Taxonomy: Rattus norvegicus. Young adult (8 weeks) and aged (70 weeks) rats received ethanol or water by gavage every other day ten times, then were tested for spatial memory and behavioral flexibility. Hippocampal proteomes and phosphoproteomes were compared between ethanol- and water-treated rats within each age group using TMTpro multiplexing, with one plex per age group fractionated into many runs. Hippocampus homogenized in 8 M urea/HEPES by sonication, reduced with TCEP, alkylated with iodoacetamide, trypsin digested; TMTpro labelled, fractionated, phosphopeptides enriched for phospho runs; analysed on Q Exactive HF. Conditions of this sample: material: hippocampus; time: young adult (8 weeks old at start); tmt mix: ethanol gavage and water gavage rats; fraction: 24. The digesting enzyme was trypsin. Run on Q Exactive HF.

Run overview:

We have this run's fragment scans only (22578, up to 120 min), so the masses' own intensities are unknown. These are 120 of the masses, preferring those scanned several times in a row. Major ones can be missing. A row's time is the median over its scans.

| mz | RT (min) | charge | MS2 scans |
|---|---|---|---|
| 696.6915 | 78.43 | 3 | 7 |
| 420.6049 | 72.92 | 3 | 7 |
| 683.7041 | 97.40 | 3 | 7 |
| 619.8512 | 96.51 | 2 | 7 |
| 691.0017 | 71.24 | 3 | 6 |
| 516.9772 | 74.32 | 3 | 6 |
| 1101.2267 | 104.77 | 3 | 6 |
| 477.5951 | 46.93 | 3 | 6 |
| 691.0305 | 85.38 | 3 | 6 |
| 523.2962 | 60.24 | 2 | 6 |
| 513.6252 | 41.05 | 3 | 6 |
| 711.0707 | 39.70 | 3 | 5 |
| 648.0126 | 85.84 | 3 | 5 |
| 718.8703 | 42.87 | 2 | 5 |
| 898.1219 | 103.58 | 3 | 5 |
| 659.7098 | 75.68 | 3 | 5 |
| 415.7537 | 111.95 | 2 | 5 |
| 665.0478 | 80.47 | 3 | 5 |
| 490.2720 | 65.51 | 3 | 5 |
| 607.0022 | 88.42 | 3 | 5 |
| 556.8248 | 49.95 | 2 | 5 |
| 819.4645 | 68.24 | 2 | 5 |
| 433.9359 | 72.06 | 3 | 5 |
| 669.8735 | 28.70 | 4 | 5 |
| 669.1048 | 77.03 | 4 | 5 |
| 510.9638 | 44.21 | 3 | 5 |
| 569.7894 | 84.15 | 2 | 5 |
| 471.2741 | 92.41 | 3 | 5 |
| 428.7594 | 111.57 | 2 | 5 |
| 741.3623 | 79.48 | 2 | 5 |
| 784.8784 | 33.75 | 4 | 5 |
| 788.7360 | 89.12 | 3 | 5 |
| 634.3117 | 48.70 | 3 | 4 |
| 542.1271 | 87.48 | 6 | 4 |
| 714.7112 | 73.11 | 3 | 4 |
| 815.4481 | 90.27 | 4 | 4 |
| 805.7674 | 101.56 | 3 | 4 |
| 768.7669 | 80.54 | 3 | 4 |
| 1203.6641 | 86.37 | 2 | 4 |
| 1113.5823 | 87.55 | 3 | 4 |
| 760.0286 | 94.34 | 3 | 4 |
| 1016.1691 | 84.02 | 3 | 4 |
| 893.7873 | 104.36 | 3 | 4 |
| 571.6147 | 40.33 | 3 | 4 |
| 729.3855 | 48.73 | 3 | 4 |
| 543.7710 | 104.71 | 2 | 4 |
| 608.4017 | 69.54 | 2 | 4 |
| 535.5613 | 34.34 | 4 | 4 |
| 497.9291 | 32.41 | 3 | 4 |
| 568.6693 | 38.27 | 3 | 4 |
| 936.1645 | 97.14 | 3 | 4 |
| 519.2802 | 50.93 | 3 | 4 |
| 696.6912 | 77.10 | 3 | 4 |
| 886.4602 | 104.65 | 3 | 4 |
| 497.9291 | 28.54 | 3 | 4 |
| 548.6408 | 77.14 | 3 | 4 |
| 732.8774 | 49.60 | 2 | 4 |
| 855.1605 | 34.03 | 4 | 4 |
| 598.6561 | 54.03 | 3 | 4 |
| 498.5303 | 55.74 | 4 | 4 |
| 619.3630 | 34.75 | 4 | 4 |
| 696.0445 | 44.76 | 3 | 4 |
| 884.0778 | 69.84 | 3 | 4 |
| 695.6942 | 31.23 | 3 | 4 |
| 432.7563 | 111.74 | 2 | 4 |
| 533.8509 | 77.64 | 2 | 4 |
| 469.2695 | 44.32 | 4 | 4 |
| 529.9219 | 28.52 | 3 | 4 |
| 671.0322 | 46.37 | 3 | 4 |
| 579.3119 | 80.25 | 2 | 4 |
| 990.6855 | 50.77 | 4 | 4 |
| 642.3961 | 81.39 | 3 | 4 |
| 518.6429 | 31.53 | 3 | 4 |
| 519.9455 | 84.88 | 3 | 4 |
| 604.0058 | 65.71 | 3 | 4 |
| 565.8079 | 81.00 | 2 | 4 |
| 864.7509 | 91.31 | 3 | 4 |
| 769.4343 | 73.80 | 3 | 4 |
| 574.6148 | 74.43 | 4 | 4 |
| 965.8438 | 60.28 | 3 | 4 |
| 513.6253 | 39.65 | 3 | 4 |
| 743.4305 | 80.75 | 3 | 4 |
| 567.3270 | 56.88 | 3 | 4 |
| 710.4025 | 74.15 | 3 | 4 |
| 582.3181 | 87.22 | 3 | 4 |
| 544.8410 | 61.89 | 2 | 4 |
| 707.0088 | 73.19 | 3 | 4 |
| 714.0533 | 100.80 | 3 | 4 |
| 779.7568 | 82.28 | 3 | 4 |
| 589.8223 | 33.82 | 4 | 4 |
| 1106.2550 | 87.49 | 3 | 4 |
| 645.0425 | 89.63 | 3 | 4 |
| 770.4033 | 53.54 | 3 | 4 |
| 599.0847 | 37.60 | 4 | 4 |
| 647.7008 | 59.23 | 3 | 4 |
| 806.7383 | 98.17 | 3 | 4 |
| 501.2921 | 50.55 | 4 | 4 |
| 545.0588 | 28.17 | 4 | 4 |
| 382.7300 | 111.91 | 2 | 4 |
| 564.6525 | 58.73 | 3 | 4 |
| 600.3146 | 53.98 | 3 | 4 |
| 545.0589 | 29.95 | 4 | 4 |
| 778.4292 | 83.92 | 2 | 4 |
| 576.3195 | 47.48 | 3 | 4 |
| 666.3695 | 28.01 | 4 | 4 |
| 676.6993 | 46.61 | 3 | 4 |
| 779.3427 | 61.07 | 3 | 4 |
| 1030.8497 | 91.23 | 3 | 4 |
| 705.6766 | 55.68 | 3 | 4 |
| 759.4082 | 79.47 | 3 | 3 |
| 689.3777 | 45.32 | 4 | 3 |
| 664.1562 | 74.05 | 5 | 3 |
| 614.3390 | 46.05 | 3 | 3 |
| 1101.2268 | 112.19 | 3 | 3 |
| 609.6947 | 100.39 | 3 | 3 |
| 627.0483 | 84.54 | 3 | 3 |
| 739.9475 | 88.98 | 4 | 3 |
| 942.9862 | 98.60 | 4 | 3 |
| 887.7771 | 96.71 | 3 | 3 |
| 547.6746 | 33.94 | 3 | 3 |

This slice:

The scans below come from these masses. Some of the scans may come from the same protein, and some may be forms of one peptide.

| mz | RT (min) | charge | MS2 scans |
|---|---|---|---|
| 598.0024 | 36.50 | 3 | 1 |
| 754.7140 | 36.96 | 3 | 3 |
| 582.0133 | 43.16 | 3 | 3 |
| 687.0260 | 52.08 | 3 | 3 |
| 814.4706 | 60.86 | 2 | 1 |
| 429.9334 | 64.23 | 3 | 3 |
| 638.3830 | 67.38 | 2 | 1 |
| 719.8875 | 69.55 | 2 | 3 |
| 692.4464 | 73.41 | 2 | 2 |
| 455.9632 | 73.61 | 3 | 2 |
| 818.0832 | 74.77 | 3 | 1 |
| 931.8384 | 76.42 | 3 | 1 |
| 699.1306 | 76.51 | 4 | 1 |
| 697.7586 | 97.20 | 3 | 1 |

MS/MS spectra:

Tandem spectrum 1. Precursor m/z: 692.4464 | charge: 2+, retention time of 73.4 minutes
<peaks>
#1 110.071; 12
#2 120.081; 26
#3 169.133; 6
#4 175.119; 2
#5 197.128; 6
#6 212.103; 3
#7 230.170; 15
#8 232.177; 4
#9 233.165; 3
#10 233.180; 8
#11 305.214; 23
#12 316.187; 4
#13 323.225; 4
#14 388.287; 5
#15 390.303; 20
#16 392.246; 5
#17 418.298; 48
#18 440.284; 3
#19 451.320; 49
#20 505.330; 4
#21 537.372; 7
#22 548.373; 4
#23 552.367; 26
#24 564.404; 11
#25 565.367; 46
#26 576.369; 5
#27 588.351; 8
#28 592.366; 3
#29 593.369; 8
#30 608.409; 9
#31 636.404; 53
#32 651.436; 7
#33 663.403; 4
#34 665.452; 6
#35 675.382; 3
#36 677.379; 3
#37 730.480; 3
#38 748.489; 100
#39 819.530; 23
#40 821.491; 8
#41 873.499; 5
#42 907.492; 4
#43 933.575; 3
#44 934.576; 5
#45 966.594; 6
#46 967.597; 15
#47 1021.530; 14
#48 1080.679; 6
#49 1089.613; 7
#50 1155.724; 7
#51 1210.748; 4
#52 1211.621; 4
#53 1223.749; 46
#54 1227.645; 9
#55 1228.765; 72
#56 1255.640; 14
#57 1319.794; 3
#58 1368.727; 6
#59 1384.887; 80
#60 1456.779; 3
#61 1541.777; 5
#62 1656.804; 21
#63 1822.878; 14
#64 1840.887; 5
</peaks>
Potential peptides: {"(+304.21)-LFAPSIK(+304.21)": "almost certain, 99%"}
What each peak is: y1 = 451.32, y2 = 564.40, y3 = 651.44, y4 = 748.49, y5 = 819.53, y6 = 966.59, b1 = 418.30, b2 = 565.37, b3 = 636.40, b6 = 933.58, y4-H2O = 730.48, a1 = 390.30, a2 = 537.37, a3 = 608.41, immonium F = 120.08, whole tag = 305.21

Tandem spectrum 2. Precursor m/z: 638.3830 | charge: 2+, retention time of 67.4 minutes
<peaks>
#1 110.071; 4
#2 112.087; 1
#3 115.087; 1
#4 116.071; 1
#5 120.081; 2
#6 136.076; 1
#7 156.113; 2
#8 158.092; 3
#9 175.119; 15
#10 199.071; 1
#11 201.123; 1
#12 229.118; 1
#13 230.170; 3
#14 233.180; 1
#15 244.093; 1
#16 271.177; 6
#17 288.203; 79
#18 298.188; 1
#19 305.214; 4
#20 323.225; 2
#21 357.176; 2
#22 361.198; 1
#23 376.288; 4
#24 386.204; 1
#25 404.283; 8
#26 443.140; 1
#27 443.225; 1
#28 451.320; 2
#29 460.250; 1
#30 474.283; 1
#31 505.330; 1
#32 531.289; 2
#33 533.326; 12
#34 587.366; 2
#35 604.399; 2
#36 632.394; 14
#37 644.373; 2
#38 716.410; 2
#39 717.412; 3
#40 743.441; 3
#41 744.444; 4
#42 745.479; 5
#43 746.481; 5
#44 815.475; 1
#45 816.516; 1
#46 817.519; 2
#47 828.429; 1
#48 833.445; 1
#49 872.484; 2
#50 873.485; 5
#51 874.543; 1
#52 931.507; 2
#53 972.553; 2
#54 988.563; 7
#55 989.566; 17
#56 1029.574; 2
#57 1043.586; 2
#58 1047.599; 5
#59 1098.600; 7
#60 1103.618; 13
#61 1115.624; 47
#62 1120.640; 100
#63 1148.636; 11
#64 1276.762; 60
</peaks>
Potential peptides: {"(+304.21)-VEVLAGDLR": "almost certain, 99%"}
What each peak is: y1 = 175.12, y2 = 288.20, y4 = 460.25, y5 = 531.29, y6 = 644.37, y7 = 743.44, y8 = 872.48, b1 = 404.28, b2 = 533.33, b3 = 632.39, b4 = 745.48, b5 = 816.52, b7 = 988.56, y1-NH3 = 158.09, y2-NH3 = 271.18, y3-NH3 = 386.20, y4-NH3 = 443.23, a1 = 376.29, a2 = 505.33, a3 = 604.40, AGD internal = 244.09, LAGD internal = 357.18, immonium R-NH3 = 112.09, whole tag = 305.21

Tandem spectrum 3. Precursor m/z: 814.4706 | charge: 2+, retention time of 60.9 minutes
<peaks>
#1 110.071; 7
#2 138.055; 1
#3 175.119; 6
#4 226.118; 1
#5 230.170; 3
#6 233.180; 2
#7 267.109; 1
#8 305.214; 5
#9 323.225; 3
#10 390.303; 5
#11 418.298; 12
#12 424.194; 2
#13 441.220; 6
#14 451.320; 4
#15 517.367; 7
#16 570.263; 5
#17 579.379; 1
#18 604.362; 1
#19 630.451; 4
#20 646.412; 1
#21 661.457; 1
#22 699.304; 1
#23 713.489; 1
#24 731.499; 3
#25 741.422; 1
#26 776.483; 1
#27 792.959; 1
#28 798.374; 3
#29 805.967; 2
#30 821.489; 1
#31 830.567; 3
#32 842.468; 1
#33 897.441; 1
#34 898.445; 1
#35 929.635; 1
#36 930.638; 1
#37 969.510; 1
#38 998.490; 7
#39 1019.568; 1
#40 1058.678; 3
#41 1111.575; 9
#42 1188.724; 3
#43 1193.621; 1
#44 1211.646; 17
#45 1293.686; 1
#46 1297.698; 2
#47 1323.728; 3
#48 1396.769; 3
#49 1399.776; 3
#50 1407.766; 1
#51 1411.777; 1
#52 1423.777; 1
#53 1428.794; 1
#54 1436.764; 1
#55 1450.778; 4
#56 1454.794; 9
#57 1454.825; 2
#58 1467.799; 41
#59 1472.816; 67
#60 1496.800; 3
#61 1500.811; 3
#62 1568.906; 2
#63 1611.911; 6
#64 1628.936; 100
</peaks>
Potential peptides: {"(+304.21)-IVITVVEEHER": "almost certain, 99%"}
What each peak is: y1 = 175.12, y3 = 441.22, y4 = 570.26, y5 = 699.30, y6 = 798.37, y7 = 897.44, y8 = 998.49, y9 = 1111.58, b1 = 418.30, b2 = 517.37, b3 = 630.45, b4 = 731.50, b5 = 830.57, b6 = 929.64, b7 = 1058.68, y3-NH3 = 424.19, y10-NH3 = 1193.62, b4-H2O = 713.49, a1 = 390.30, immonium H = 110.07, whole tag = 305.21, y7 13C = 898.45, b6 13C = 930.64

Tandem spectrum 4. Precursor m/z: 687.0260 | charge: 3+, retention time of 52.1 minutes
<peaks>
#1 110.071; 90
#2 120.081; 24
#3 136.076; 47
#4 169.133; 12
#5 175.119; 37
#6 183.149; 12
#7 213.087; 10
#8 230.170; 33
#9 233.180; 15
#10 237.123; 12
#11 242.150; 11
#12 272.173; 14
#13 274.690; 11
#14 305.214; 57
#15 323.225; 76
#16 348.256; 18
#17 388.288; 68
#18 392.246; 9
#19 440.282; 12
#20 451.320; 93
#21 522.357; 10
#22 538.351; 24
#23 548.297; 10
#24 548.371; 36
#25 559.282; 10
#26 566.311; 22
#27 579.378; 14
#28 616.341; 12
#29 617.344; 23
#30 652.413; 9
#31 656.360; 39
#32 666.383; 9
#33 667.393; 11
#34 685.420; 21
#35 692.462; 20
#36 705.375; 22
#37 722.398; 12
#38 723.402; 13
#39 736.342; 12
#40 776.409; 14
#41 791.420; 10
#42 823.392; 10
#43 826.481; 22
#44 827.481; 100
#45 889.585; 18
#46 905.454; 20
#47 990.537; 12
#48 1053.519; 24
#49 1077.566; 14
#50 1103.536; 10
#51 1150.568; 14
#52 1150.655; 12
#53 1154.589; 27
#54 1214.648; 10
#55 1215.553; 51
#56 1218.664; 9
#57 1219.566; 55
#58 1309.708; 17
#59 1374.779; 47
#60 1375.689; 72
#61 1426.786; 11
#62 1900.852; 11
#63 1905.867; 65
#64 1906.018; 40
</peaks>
Potential peptides: {"(+304.21)-SSSVGSSSSYPISSAVPR": "highly likely, 90%"}
What each peak is: y1 = 175.12, y2 = 272.17, y6 = 616.34, y8 = 826.48, b1 = 392.25, b3 = 566.31, b5 = 722.40, b3-H2O = 548.30, b6-H2O = 791.42, immonium Y = 136.08, whole tag = 305.21

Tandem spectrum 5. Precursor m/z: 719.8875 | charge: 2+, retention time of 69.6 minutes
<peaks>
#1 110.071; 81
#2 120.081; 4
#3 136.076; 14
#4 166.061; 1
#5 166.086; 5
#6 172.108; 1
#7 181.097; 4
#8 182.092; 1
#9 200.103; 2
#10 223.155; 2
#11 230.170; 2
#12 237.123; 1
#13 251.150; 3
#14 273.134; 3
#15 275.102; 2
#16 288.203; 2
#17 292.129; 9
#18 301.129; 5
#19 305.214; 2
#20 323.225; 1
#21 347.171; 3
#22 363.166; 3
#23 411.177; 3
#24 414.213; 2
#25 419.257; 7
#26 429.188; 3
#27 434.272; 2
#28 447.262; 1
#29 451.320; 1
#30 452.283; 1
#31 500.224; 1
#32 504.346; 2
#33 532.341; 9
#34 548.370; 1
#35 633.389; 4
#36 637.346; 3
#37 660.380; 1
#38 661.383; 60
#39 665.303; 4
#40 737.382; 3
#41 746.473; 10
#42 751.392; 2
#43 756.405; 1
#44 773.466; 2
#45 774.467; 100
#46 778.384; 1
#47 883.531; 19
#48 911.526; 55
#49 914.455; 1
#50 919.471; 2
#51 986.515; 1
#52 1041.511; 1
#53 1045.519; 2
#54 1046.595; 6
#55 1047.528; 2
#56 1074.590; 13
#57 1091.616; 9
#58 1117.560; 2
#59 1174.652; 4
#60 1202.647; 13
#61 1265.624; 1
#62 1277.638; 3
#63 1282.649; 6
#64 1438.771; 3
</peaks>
Potential peptides: {"(+304.21)-NLELHYQAF": "almost certain, 99%"}
What each peak is: y1 = 166.09, y2 = 237.12, y5 = 665.30, y6 = 778.38, b1 = 419.26, b2 = 532.34, b3 = 661.38, b4 = 774.47, b5 = 911.53, b6 = 1074.59, b7 = 1202.65, b8(2+) = 637.35, y3-H2O = 347.17, b5-H2O(2+) = 447.26, a2 = 504.35, a3 = 633.39, a4 = 746.47, a5 = 883.53, a6 = 1046.60, a7 = 1174.65, precursor = 1438.77, QA-CO internal = 172.11, QA internal = 200.10, LH-CO internal = 223.16, LH internal = 251.15, HY-CO internal = 273.13, YQ internal = 292.13, HY internal = 301.13, YQA internal = 363.17, LHY internal = 414.21, HYQ internal = 429.19, HYQA internal = 500.22, immonium H = 110.07, immonium F = 120.08, immonium Y = 136.08, whole tag = 305.21

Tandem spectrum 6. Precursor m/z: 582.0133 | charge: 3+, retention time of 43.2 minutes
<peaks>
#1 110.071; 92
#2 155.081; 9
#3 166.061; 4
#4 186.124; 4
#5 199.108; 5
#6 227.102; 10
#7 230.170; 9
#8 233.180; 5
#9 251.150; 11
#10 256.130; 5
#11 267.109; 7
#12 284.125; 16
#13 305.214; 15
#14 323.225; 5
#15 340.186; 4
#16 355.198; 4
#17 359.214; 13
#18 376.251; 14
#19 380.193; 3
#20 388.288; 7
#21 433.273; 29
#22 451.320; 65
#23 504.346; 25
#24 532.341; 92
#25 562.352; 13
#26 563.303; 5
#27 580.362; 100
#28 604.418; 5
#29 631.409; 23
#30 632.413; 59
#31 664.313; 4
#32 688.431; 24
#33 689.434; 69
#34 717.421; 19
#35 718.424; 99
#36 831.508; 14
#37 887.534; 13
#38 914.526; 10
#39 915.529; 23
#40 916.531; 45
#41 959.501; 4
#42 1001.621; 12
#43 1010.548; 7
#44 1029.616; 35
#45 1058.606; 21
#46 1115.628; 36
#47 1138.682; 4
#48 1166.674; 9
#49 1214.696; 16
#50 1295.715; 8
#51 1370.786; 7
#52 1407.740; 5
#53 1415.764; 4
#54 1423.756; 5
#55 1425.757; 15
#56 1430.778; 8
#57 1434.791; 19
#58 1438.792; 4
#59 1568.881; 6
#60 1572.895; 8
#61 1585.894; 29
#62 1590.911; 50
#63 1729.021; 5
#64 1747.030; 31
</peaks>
Potential peptides: {"(+304.21)-AGVVGPELHEK(+304.21)": "almost certain, 99%"}
What each peak is: y1 = 451.32, y2 = 580.36, y3 = 717.42, y3(2+) = 359.21, b1 = 376.25, b2 = 433.27, b3 = 532.34, b4 = 631.41, b5 = 688.43, b7 = 914.53, y2-H2O = 562.35, a3 = 504.35, GPE internal = 284.13, PEL internal = 340.19, ELH internal = 380.19, immonium H = 110.07, whole tag = 305.21

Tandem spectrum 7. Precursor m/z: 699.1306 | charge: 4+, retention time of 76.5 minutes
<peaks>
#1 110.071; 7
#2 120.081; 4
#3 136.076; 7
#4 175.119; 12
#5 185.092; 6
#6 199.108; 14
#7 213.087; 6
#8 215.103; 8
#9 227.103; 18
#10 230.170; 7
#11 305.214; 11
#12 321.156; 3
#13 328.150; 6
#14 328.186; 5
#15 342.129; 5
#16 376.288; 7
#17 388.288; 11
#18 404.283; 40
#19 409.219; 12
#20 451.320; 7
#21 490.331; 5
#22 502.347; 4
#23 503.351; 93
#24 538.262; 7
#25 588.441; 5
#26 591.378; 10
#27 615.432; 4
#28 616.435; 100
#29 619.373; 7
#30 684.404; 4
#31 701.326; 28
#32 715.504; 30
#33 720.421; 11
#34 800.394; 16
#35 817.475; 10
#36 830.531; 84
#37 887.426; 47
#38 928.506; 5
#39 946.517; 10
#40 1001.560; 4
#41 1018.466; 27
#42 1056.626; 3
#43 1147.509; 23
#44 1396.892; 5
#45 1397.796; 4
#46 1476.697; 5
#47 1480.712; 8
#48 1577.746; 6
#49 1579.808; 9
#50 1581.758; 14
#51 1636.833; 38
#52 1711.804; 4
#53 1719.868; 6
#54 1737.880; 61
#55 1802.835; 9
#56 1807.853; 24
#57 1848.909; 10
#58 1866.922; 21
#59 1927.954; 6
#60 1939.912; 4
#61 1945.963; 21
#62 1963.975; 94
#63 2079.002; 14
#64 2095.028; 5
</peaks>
Potential peptides: {"(+304.21)-VVIVDPETGK(+304.21)EMSVYEAYR": "almost certain, 99%"}
What each peak is: y1 = 175.12, y3 = 409.22, y4 = 538.26, y5 = 701.33, y6 = 800.39, y7 = 887.43, y8 = 1018.47, y9 = 1147.51, y10 = 1579.81, y11 = 1636.83, y12 = 1737.88, y13 = 1866.92, y14 = 1963.98, y15 = 2079.00, b1 = 404.28, b2 = 503.35, b3 = 616.44, b4 = 715.50, b5 = 830.53, b7 = 1056.63, y2-NH3 = 321.16, y12-H2O = 1719.87, y13-H2O = 1848.91, y14-H2O = 1945.96, a1 = 376.29, a3 = 588.44, DP-CO internal = 185.09, PE-CO internal = 199.11, DP internal = 213.09, VD internal = 215.10, PE internal = 227.10, PET internal = 328.15, IVD internal = 328.19, DPE internal = 342.13, GK(+304.21) internal = 490.33, TGK(+304.21) internal = 591.38, GK(+304.21)E internal = 619.37, ETGK(+304.21) internal = 720.42, PETGK(+304.21) internal = 817.48, PETGK(+304.21)E internal = 946.52, immonium Y = 136.08, whole tag = 305.21

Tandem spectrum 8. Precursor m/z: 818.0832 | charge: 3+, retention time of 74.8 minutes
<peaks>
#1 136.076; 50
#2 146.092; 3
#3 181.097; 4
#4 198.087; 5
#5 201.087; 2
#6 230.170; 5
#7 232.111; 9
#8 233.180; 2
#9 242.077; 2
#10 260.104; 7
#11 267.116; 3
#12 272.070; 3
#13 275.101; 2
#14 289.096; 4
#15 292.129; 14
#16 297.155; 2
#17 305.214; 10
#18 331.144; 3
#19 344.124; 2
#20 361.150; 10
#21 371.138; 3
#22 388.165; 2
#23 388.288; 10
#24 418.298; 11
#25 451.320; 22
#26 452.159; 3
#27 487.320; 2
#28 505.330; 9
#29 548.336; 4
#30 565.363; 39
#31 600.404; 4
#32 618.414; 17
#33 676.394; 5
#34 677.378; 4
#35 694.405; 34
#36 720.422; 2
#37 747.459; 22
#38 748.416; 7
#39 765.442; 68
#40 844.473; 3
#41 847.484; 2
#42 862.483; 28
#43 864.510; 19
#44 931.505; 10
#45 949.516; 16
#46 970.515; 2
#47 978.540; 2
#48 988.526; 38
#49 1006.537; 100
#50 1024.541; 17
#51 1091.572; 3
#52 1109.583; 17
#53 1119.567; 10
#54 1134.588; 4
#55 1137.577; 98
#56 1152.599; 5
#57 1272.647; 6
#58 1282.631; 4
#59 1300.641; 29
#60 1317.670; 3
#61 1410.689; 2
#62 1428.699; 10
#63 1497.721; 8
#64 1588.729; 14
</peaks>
Potential peptides: {"(+304.21)-LSLEDSGMYQC(+57.02)VAENK(+304.21)": "almost certain, 99%"}
What each peak is: y1 = 451.32, y2 = 565.36, y3 = 694.41, y4 = 765.44, y5 = 864.51, y6 = 1024.54, y7 = 1152.60, b1 = 418.30, b2 = 505.33, b3 = 618.41, b4 = 747.46, b5 = 862.48, b6 = 949.52, b7 = 1006.54, b8 = 1137.58, b9 = 1300.64, b10 = 1428.70, b11 = 1588.73, y2-NH3 = 548.34, y3-H2O = 676.39, y3-NH3 = 677.38, y4-NH3 = 748.42, y5-NH3 = 847.48, y7-H2O = 1134.59, b2-H2O = 487.32, b3-H2O = 600.40, b5-H2O = 844.47, b6-H2O = 931.51, b7-H2O = 988.53, b8-H2O = 1119.57, b9-H2O = 1282.63, b10-H2O = 1410.69, a7 = 978.54, a8 = 1109.58, a9 = 1272.65, AE internal = 201.09, C(+57.02)V-CO internal = 232.11, C(+57.02)V internal = 260.10, QC(+57.02) internal = 289.10, YQ internal = 292.13, C(+57.02)VA internal = 331.14, QC(+57.02)V internal = 388.17, YQC(+57.02) internal = 452.16, immonium Y = 136.08, whole tag = 305.21

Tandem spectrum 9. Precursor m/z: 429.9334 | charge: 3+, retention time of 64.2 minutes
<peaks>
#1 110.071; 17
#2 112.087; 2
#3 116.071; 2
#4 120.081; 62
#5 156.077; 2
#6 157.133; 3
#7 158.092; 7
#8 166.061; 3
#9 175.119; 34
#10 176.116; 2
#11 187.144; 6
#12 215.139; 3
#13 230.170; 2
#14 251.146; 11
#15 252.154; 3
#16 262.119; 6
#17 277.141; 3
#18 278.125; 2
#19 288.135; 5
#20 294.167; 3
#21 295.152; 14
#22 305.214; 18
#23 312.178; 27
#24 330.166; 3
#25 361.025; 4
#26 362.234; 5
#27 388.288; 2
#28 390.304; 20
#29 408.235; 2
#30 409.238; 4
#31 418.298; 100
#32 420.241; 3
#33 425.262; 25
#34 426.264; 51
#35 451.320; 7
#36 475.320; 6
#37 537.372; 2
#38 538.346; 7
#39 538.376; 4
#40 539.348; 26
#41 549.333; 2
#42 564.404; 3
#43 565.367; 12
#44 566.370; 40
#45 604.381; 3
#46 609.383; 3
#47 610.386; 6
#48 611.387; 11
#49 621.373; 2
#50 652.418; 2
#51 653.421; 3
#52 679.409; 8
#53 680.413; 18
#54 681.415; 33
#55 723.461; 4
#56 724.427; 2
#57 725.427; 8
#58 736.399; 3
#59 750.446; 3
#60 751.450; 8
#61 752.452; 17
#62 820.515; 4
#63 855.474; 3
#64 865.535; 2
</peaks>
Potential peptides: {"(+304.21)-LFNAIIHR": "almost certain, 99%"}
What each peak is: y1 = 175.12, y2 = 312.18, y3 = 425.26, y4 = 538.35, y5 = 609.38, b1 = 418.30, b2 = 565.37, b3 = 679.41, b4 = 750.45, y1-NH3 = 158.09, y2-H2O = 294.17, y2-NH3 = 295.15, y3-NH3 = 408.24, a1 = 390.30, a2 = 537.37, FN internal = 262.12, immonium H = 110.07, immonium R-NH3 = 112.09, immonium F = 120.08, whole tag = 305.21

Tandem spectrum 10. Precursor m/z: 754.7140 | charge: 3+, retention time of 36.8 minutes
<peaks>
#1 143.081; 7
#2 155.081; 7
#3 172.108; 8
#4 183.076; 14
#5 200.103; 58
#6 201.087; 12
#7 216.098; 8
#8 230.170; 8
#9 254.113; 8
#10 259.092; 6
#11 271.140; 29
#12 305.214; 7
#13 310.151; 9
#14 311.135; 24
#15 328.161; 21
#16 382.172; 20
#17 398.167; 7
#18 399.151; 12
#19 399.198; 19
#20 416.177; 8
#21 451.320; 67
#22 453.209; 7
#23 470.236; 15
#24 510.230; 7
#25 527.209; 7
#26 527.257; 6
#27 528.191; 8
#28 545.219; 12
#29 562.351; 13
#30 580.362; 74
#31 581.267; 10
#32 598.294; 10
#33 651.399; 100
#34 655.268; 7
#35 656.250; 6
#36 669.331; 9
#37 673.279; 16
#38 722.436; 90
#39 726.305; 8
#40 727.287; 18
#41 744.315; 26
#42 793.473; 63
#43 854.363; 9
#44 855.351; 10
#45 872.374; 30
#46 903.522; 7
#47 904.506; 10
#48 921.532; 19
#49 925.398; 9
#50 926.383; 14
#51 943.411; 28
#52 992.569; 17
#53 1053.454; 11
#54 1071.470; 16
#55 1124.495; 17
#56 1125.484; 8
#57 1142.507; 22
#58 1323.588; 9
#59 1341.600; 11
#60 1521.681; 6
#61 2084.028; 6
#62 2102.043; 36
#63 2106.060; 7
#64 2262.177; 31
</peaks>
Potential peptides: {"QSAEEQAQAQAQAQAAAEK(+304.21)": "almost certain, 99%"}
What each peak is: y1 = 451.32, y2 = 580.36, y3 = 651.40, y4 = 722.44, y5 = 793.47, y6 = 921.53, y7 = 992.57, b2 = 216.10, b4 = 416.18, b5 = 545.22, b6 = 673.28, b7 = 744.32, b8 = 872.37, b9 = 943.41, b10 = 1071.47, b11 = 1142.51, b13 = 1341.60, y2-H2O = 562.35, y6-H2O = 903.52, y6-NH3 = 904.51, b4-H2O = 398.17, b4-NH3 = 399.15, b5-H2O = 527.21, b5-NH3 = 528.19, b6-H2O = 655.27, b6-NH3 = 656.25, b7-H2O = 726.31, b7-NH3 = 727.29, b8-H2O = 854.36, b8-NH3 = 855.35, b9-H2O = 925.40, b9-NH3 = 926.38, b10-H2O = 1053.45, b11-H2O = 1124.50, b11-NH3 = 1125.48, b13-H2O = 1323.59, AA internal = 143.08, QA-CO internal = 172.11, AE-H2O internal = 183.08, QA internal = 200.10, AE internal = 201.09, EE internal = 259.09, AQA internal = 271.14, QAQ internal = 328.16, QAQA internal = 399.20, whole tag = 305.21

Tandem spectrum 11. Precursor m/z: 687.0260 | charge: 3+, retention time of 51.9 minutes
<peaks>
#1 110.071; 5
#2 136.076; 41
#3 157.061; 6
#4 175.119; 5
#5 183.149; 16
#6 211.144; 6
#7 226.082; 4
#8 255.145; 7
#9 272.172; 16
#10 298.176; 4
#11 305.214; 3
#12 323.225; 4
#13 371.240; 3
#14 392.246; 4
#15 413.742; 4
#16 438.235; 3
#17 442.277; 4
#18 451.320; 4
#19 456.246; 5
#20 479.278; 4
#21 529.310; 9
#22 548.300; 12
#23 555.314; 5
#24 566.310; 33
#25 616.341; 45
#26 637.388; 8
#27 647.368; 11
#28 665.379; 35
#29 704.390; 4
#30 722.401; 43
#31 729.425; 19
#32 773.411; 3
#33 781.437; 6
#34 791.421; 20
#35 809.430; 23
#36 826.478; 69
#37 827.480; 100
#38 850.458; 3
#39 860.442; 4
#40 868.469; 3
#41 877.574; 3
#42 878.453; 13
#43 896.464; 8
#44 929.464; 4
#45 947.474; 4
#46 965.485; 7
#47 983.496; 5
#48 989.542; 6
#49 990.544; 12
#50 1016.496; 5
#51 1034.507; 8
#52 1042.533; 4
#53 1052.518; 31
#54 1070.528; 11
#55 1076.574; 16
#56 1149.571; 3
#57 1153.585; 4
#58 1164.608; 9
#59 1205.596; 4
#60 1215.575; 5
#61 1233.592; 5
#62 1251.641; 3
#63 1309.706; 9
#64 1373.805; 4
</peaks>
Same precursor as scan 4 and at about the same time. The peaks in common include scan 4's b1, b3, b5, y1, y2, y6 and y8.
Potential peptides: {"(+304.21)-SSSVGSSSSYPISSAVPR": "almost certain, 99%"}
What each peak is: y1 = 175.12, y2 = 272.17, y3 = 371.24, y4 = 442.28, y5 = 529.31, y6 = 616.34, y7 = 729.43, y8 = 826.48, y8(2+) = 413.74, y9 = 989.54, y10 = 1076.57, b1 = 392.25, b2 = 479.28, b3 = 566.31, b4 = 665.38, b5 = 722.40, b6 = 809.43, b7 = 896.46, b8 = 983.50, b9 = 1070.53, b10 = 1233.59, y2-NH3 = 255.15, b3-H2O = 548.30, b4-H2O = 647.37, b5-H2O = 704.39, b6-H2O = 791.42, b7-H2O = 878.45, b8-H2O = 965.49, b9-H2O = 1052.52, b10-H2O = 1215.58, a4 = 637.39, a6 = 781.44, a7 = 868.47, a9 = 1042.53, a10 = 1205.60, PI-CO internal = 183.15, PI internal = 211.14, PIS internal = 298.18, PISSA internal = 456.25, PISSAV internal = 555.31, immonium Y = 136.08, whole tag = 305.21

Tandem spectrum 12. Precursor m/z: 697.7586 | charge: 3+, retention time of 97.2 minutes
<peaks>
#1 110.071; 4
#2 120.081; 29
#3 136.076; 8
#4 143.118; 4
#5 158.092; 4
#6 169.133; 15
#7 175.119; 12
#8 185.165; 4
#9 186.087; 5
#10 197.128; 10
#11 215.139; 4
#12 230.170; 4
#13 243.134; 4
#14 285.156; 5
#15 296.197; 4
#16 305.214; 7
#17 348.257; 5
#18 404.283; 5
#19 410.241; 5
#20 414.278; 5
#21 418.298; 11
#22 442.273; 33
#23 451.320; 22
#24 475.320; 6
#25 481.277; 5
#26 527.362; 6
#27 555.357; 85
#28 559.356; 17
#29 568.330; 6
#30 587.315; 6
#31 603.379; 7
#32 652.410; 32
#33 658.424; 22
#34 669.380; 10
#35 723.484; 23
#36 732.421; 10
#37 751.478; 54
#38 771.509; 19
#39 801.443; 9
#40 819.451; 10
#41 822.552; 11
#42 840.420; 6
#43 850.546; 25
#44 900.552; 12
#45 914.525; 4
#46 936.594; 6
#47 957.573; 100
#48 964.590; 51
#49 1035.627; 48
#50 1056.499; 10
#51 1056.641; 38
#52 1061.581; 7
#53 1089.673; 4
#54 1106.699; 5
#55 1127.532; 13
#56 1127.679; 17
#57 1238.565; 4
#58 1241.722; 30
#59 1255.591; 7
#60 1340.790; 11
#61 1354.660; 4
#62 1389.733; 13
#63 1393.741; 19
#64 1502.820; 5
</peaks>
Potential peptides: {"(+304.21)-HLPVVNAVGEIVGIITR": "almost certain, 99%"}
What each peak is: y1 = 175.12, y5 = 559.36, y6 = 658.42, y7 = 771.51, y8 = 900.55, y9 = 957.57, y10 = 1056.64, y11 = 1127.68, y12 = 1241.72, y13 = 1340.79, b1 = 442.27, b2 = 555.36, b3 = 652.41, b4 = 751.48, b5 = 850.55, b6 = 964.59, b7 = 1035.63, y1-NH3 = 158.09, a1 = 414.28, a2 = 527.36, a4 = 723.48, a5 = 822.55, a6 = 936.59, PV-CO internal = 169.13, NA internal = 186.09, PV internal = 197.13, IT internal = 215.14, EI internal = 243.13, VNA internal = 285.16, PVV internal = 296.20, PVVN internal = 410.24, PVVNA internal = 481.28, immonium H = 110.07, whole tag = 305.21

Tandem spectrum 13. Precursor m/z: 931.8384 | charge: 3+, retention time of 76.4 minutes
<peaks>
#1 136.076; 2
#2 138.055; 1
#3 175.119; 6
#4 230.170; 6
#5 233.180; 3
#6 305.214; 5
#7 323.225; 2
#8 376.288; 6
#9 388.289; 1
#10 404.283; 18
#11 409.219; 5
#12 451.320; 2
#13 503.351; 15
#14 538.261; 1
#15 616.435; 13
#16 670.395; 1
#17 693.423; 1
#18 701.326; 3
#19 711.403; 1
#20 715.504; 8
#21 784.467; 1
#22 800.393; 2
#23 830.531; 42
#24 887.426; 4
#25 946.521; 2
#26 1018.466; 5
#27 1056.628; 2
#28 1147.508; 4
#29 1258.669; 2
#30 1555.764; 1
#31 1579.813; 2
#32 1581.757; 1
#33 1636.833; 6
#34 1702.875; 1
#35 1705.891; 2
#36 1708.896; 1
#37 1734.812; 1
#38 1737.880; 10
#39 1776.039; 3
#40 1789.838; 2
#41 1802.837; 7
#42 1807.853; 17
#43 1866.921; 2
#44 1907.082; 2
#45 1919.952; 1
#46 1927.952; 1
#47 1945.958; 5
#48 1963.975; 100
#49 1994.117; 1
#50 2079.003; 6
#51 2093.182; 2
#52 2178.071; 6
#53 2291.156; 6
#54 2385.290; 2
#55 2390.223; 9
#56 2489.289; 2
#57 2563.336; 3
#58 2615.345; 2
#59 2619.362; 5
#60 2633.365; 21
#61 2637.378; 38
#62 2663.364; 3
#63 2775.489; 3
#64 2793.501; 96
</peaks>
The same neutral mass as scan 7, at another charge and at about the same time. The peaks in common include that scan's y8, y9, y10, y11, y12, y13, y14 and y15.
Potential peptides: {"(+304.21)-VVIVDPETGK(+304.21)EMSVYEAYR": "almost certain, 99%"}
What each peak is: y1 = 175.12, y3 = 409.22, y4 = 538.26, y5 = 701.33, y6 = 800.39, y7 = 887.43, y8 = 1018.47, y9 = 1147.51, y10 = 1579.81, y11 = 1636.83, y12 = 1737.88, y13 = 1866.92, y14 = 1963.98, y15 = 2079.00, y16 = 2178.07, y17 = 2291.16, y18 = 2390.22, b1 = 404.28, b2 = 503.35, b3 = 616.44, b4 = 715.50, b5 = 830.53, b7 = 1056.63, b11 = 1776.04, b12 = 1907.08, b13 = 1994.12, b14 = 2093.18, b16 = 2385.29, y14-H2O = 1945.96, a1 = 376.29, precursor = 2793.50, PETGK(+304.21)E internal = 946.52, immonium Y = 136.08, whole tag = 305.21

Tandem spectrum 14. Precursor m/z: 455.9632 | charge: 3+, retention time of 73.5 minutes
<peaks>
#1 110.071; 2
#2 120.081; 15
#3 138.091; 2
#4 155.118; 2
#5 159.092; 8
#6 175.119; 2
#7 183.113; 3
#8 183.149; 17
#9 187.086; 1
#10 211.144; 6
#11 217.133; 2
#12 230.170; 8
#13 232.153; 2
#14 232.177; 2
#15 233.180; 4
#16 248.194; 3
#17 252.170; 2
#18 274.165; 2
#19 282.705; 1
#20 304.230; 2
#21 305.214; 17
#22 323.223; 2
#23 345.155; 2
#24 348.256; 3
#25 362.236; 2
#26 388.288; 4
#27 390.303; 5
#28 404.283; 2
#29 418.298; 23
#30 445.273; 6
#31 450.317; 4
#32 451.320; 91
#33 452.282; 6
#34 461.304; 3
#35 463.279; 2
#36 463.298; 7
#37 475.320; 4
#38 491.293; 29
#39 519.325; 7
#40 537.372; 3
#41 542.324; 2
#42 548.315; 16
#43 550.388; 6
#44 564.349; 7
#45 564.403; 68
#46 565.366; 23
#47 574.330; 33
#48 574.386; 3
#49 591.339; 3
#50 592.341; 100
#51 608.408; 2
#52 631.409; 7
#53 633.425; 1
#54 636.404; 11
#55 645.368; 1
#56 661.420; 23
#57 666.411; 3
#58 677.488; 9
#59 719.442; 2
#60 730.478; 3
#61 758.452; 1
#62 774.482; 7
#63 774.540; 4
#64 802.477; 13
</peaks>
Relative to scan 1, the neutral mass is about 18.01 Da lighter. Shared peaks include that scan's b1, b2, b3, y1 and y2. Shifted by that mass: that scan's y3 to 633.43, y4 to 730.48.
Potential peptides: {"(+304.21)-LFAPS(-18.01)IK(+304.21)": "highly likely, 90%"}
What each peak is: y1 = 451.32, y2 = 564.40, y2(2+) = 282.71, y3 = 633.43, y4 = 730.48, b1 = 418.30, b2 = 565.37, b3 = 636.40, b5 = 802.48, a1 = 390.30, a2 = 537.37, a3 = 608.41, a5 = 774.48, immonium F = 120.08, whole tag = 305.21

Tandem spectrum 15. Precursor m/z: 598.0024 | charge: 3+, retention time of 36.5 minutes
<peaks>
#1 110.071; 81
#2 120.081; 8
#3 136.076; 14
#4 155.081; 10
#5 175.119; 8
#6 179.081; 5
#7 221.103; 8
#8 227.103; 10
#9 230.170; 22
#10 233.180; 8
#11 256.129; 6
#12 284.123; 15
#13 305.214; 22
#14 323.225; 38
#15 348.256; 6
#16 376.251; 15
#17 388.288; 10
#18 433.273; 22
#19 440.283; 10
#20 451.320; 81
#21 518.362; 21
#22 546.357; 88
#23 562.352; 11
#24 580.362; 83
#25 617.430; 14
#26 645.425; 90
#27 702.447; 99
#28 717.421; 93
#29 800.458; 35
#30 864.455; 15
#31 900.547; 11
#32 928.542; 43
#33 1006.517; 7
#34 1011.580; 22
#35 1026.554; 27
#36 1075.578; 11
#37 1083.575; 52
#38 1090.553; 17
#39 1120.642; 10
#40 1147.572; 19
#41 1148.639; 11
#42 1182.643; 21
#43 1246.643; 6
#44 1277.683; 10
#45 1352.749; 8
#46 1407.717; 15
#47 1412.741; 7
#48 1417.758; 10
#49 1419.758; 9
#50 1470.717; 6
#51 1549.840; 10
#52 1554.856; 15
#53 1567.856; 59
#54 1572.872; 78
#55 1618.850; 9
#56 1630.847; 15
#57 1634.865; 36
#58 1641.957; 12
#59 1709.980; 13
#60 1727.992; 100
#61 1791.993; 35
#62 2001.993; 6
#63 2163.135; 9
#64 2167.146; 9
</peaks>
Potential peptides: {"(+304.21)-AGLVGPEM(+15.99)HEK(+304.21)": "almost certain, 99%"}
What each peak is: y1 = 451.32, y2 = 580.36, y3 = 717.42, y4 = 864.46, y6 = 1090.55, y7 = 1147.57, y8 = 1246.64, b1 = 376.25, b2 = 433.27, b3 = 546.36, b4 = 645.43, b5 = 702.45, b7 = 928.54, b8 = 1075.58, y2-H2O = 562.35, y4-CH4SO = 800.46, y6-CH4SO = 1026.55, y7-CH4SO = 1083.58, y8-CH4SO = 1182.64, y10-CH4SO = 1352.75, b8-CH4SO = 1011.58, b9-CH4SO = 1148.64, b10-CH4SO = 1277.68, a1 = 348.26, a3 = 518.36, a4 = 617.43, a7 = 900.55, precursor = 1791.99, GP internal = 155.08, PE internal = 227.10, GPE internal = 284.12, immonium H = 110.07, whole tag = 305.21

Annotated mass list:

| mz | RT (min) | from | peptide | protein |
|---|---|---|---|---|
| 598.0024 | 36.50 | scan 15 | (+304.21)-AGLVGPEM(+15.99)HEK(+304.21) | Plec |
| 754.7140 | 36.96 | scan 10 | QSAEEQAQAQAQAQAAAEK(+304.21) | Plec |
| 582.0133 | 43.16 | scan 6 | (+304.21)-AGVVGPELHEK(+304.21) | Plec |
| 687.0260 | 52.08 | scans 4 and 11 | (+304.21)-SSSVGSSSSYPISSAVPR | Plec |
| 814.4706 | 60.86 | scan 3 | (+304.21)-IVITVVEEHER | Plec |
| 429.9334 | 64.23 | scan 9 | (+304.21)-LFNAIIHR | Plec |
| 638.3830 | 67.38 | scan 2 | (+304.21)-VEVLAGDLR | Cntn2 |
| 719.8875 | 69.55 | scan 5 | (+304.21)-NLELHYQAF | Plec |
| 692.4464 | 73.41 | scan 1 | (+304.21)-LFAPSIK(+304.21) | Cntn2 |
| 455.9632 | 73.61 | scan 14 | (+304.21)-LFAPS(-18.01)IK(+304.21) | Cntn2 |
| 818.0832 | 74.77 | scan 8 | (+304.21)-LSLEDSGMYQC(+57.02)VAENK(+304.21) | Cntn2 |
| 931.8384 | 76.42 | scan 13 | (+304.21)-VVIVDPETGK(+304.21)EMSVYEAYR | Plec |
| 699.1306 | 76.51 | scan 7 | (+304.21)-VVIVDPETGK(+304.21)EMSVYEAYR | Plec |
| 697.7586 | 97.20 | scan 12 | (+304.21)-HLPVVNAVGEIVGIITR | Clcn6 |

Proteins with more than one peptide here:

- Scans 1, 2, 8 and 14: 3 peptides of Contactin-2 (Cntn2, P22063). These scans cover residues 238-244, 375-383 and 387-402 of its 1040 residues.
- Scans 3, 4, 5, 6, 7, 9, 10, 11, 13 and 15: 8 peptides of Plectin (Plec, P30427). These scans cover residues 335-342, 1068-1076, 2259-2277, 3098-3108, 3224-3234, 3555-3565, 4281-4299 and 4387-4404 of its 4687 residues.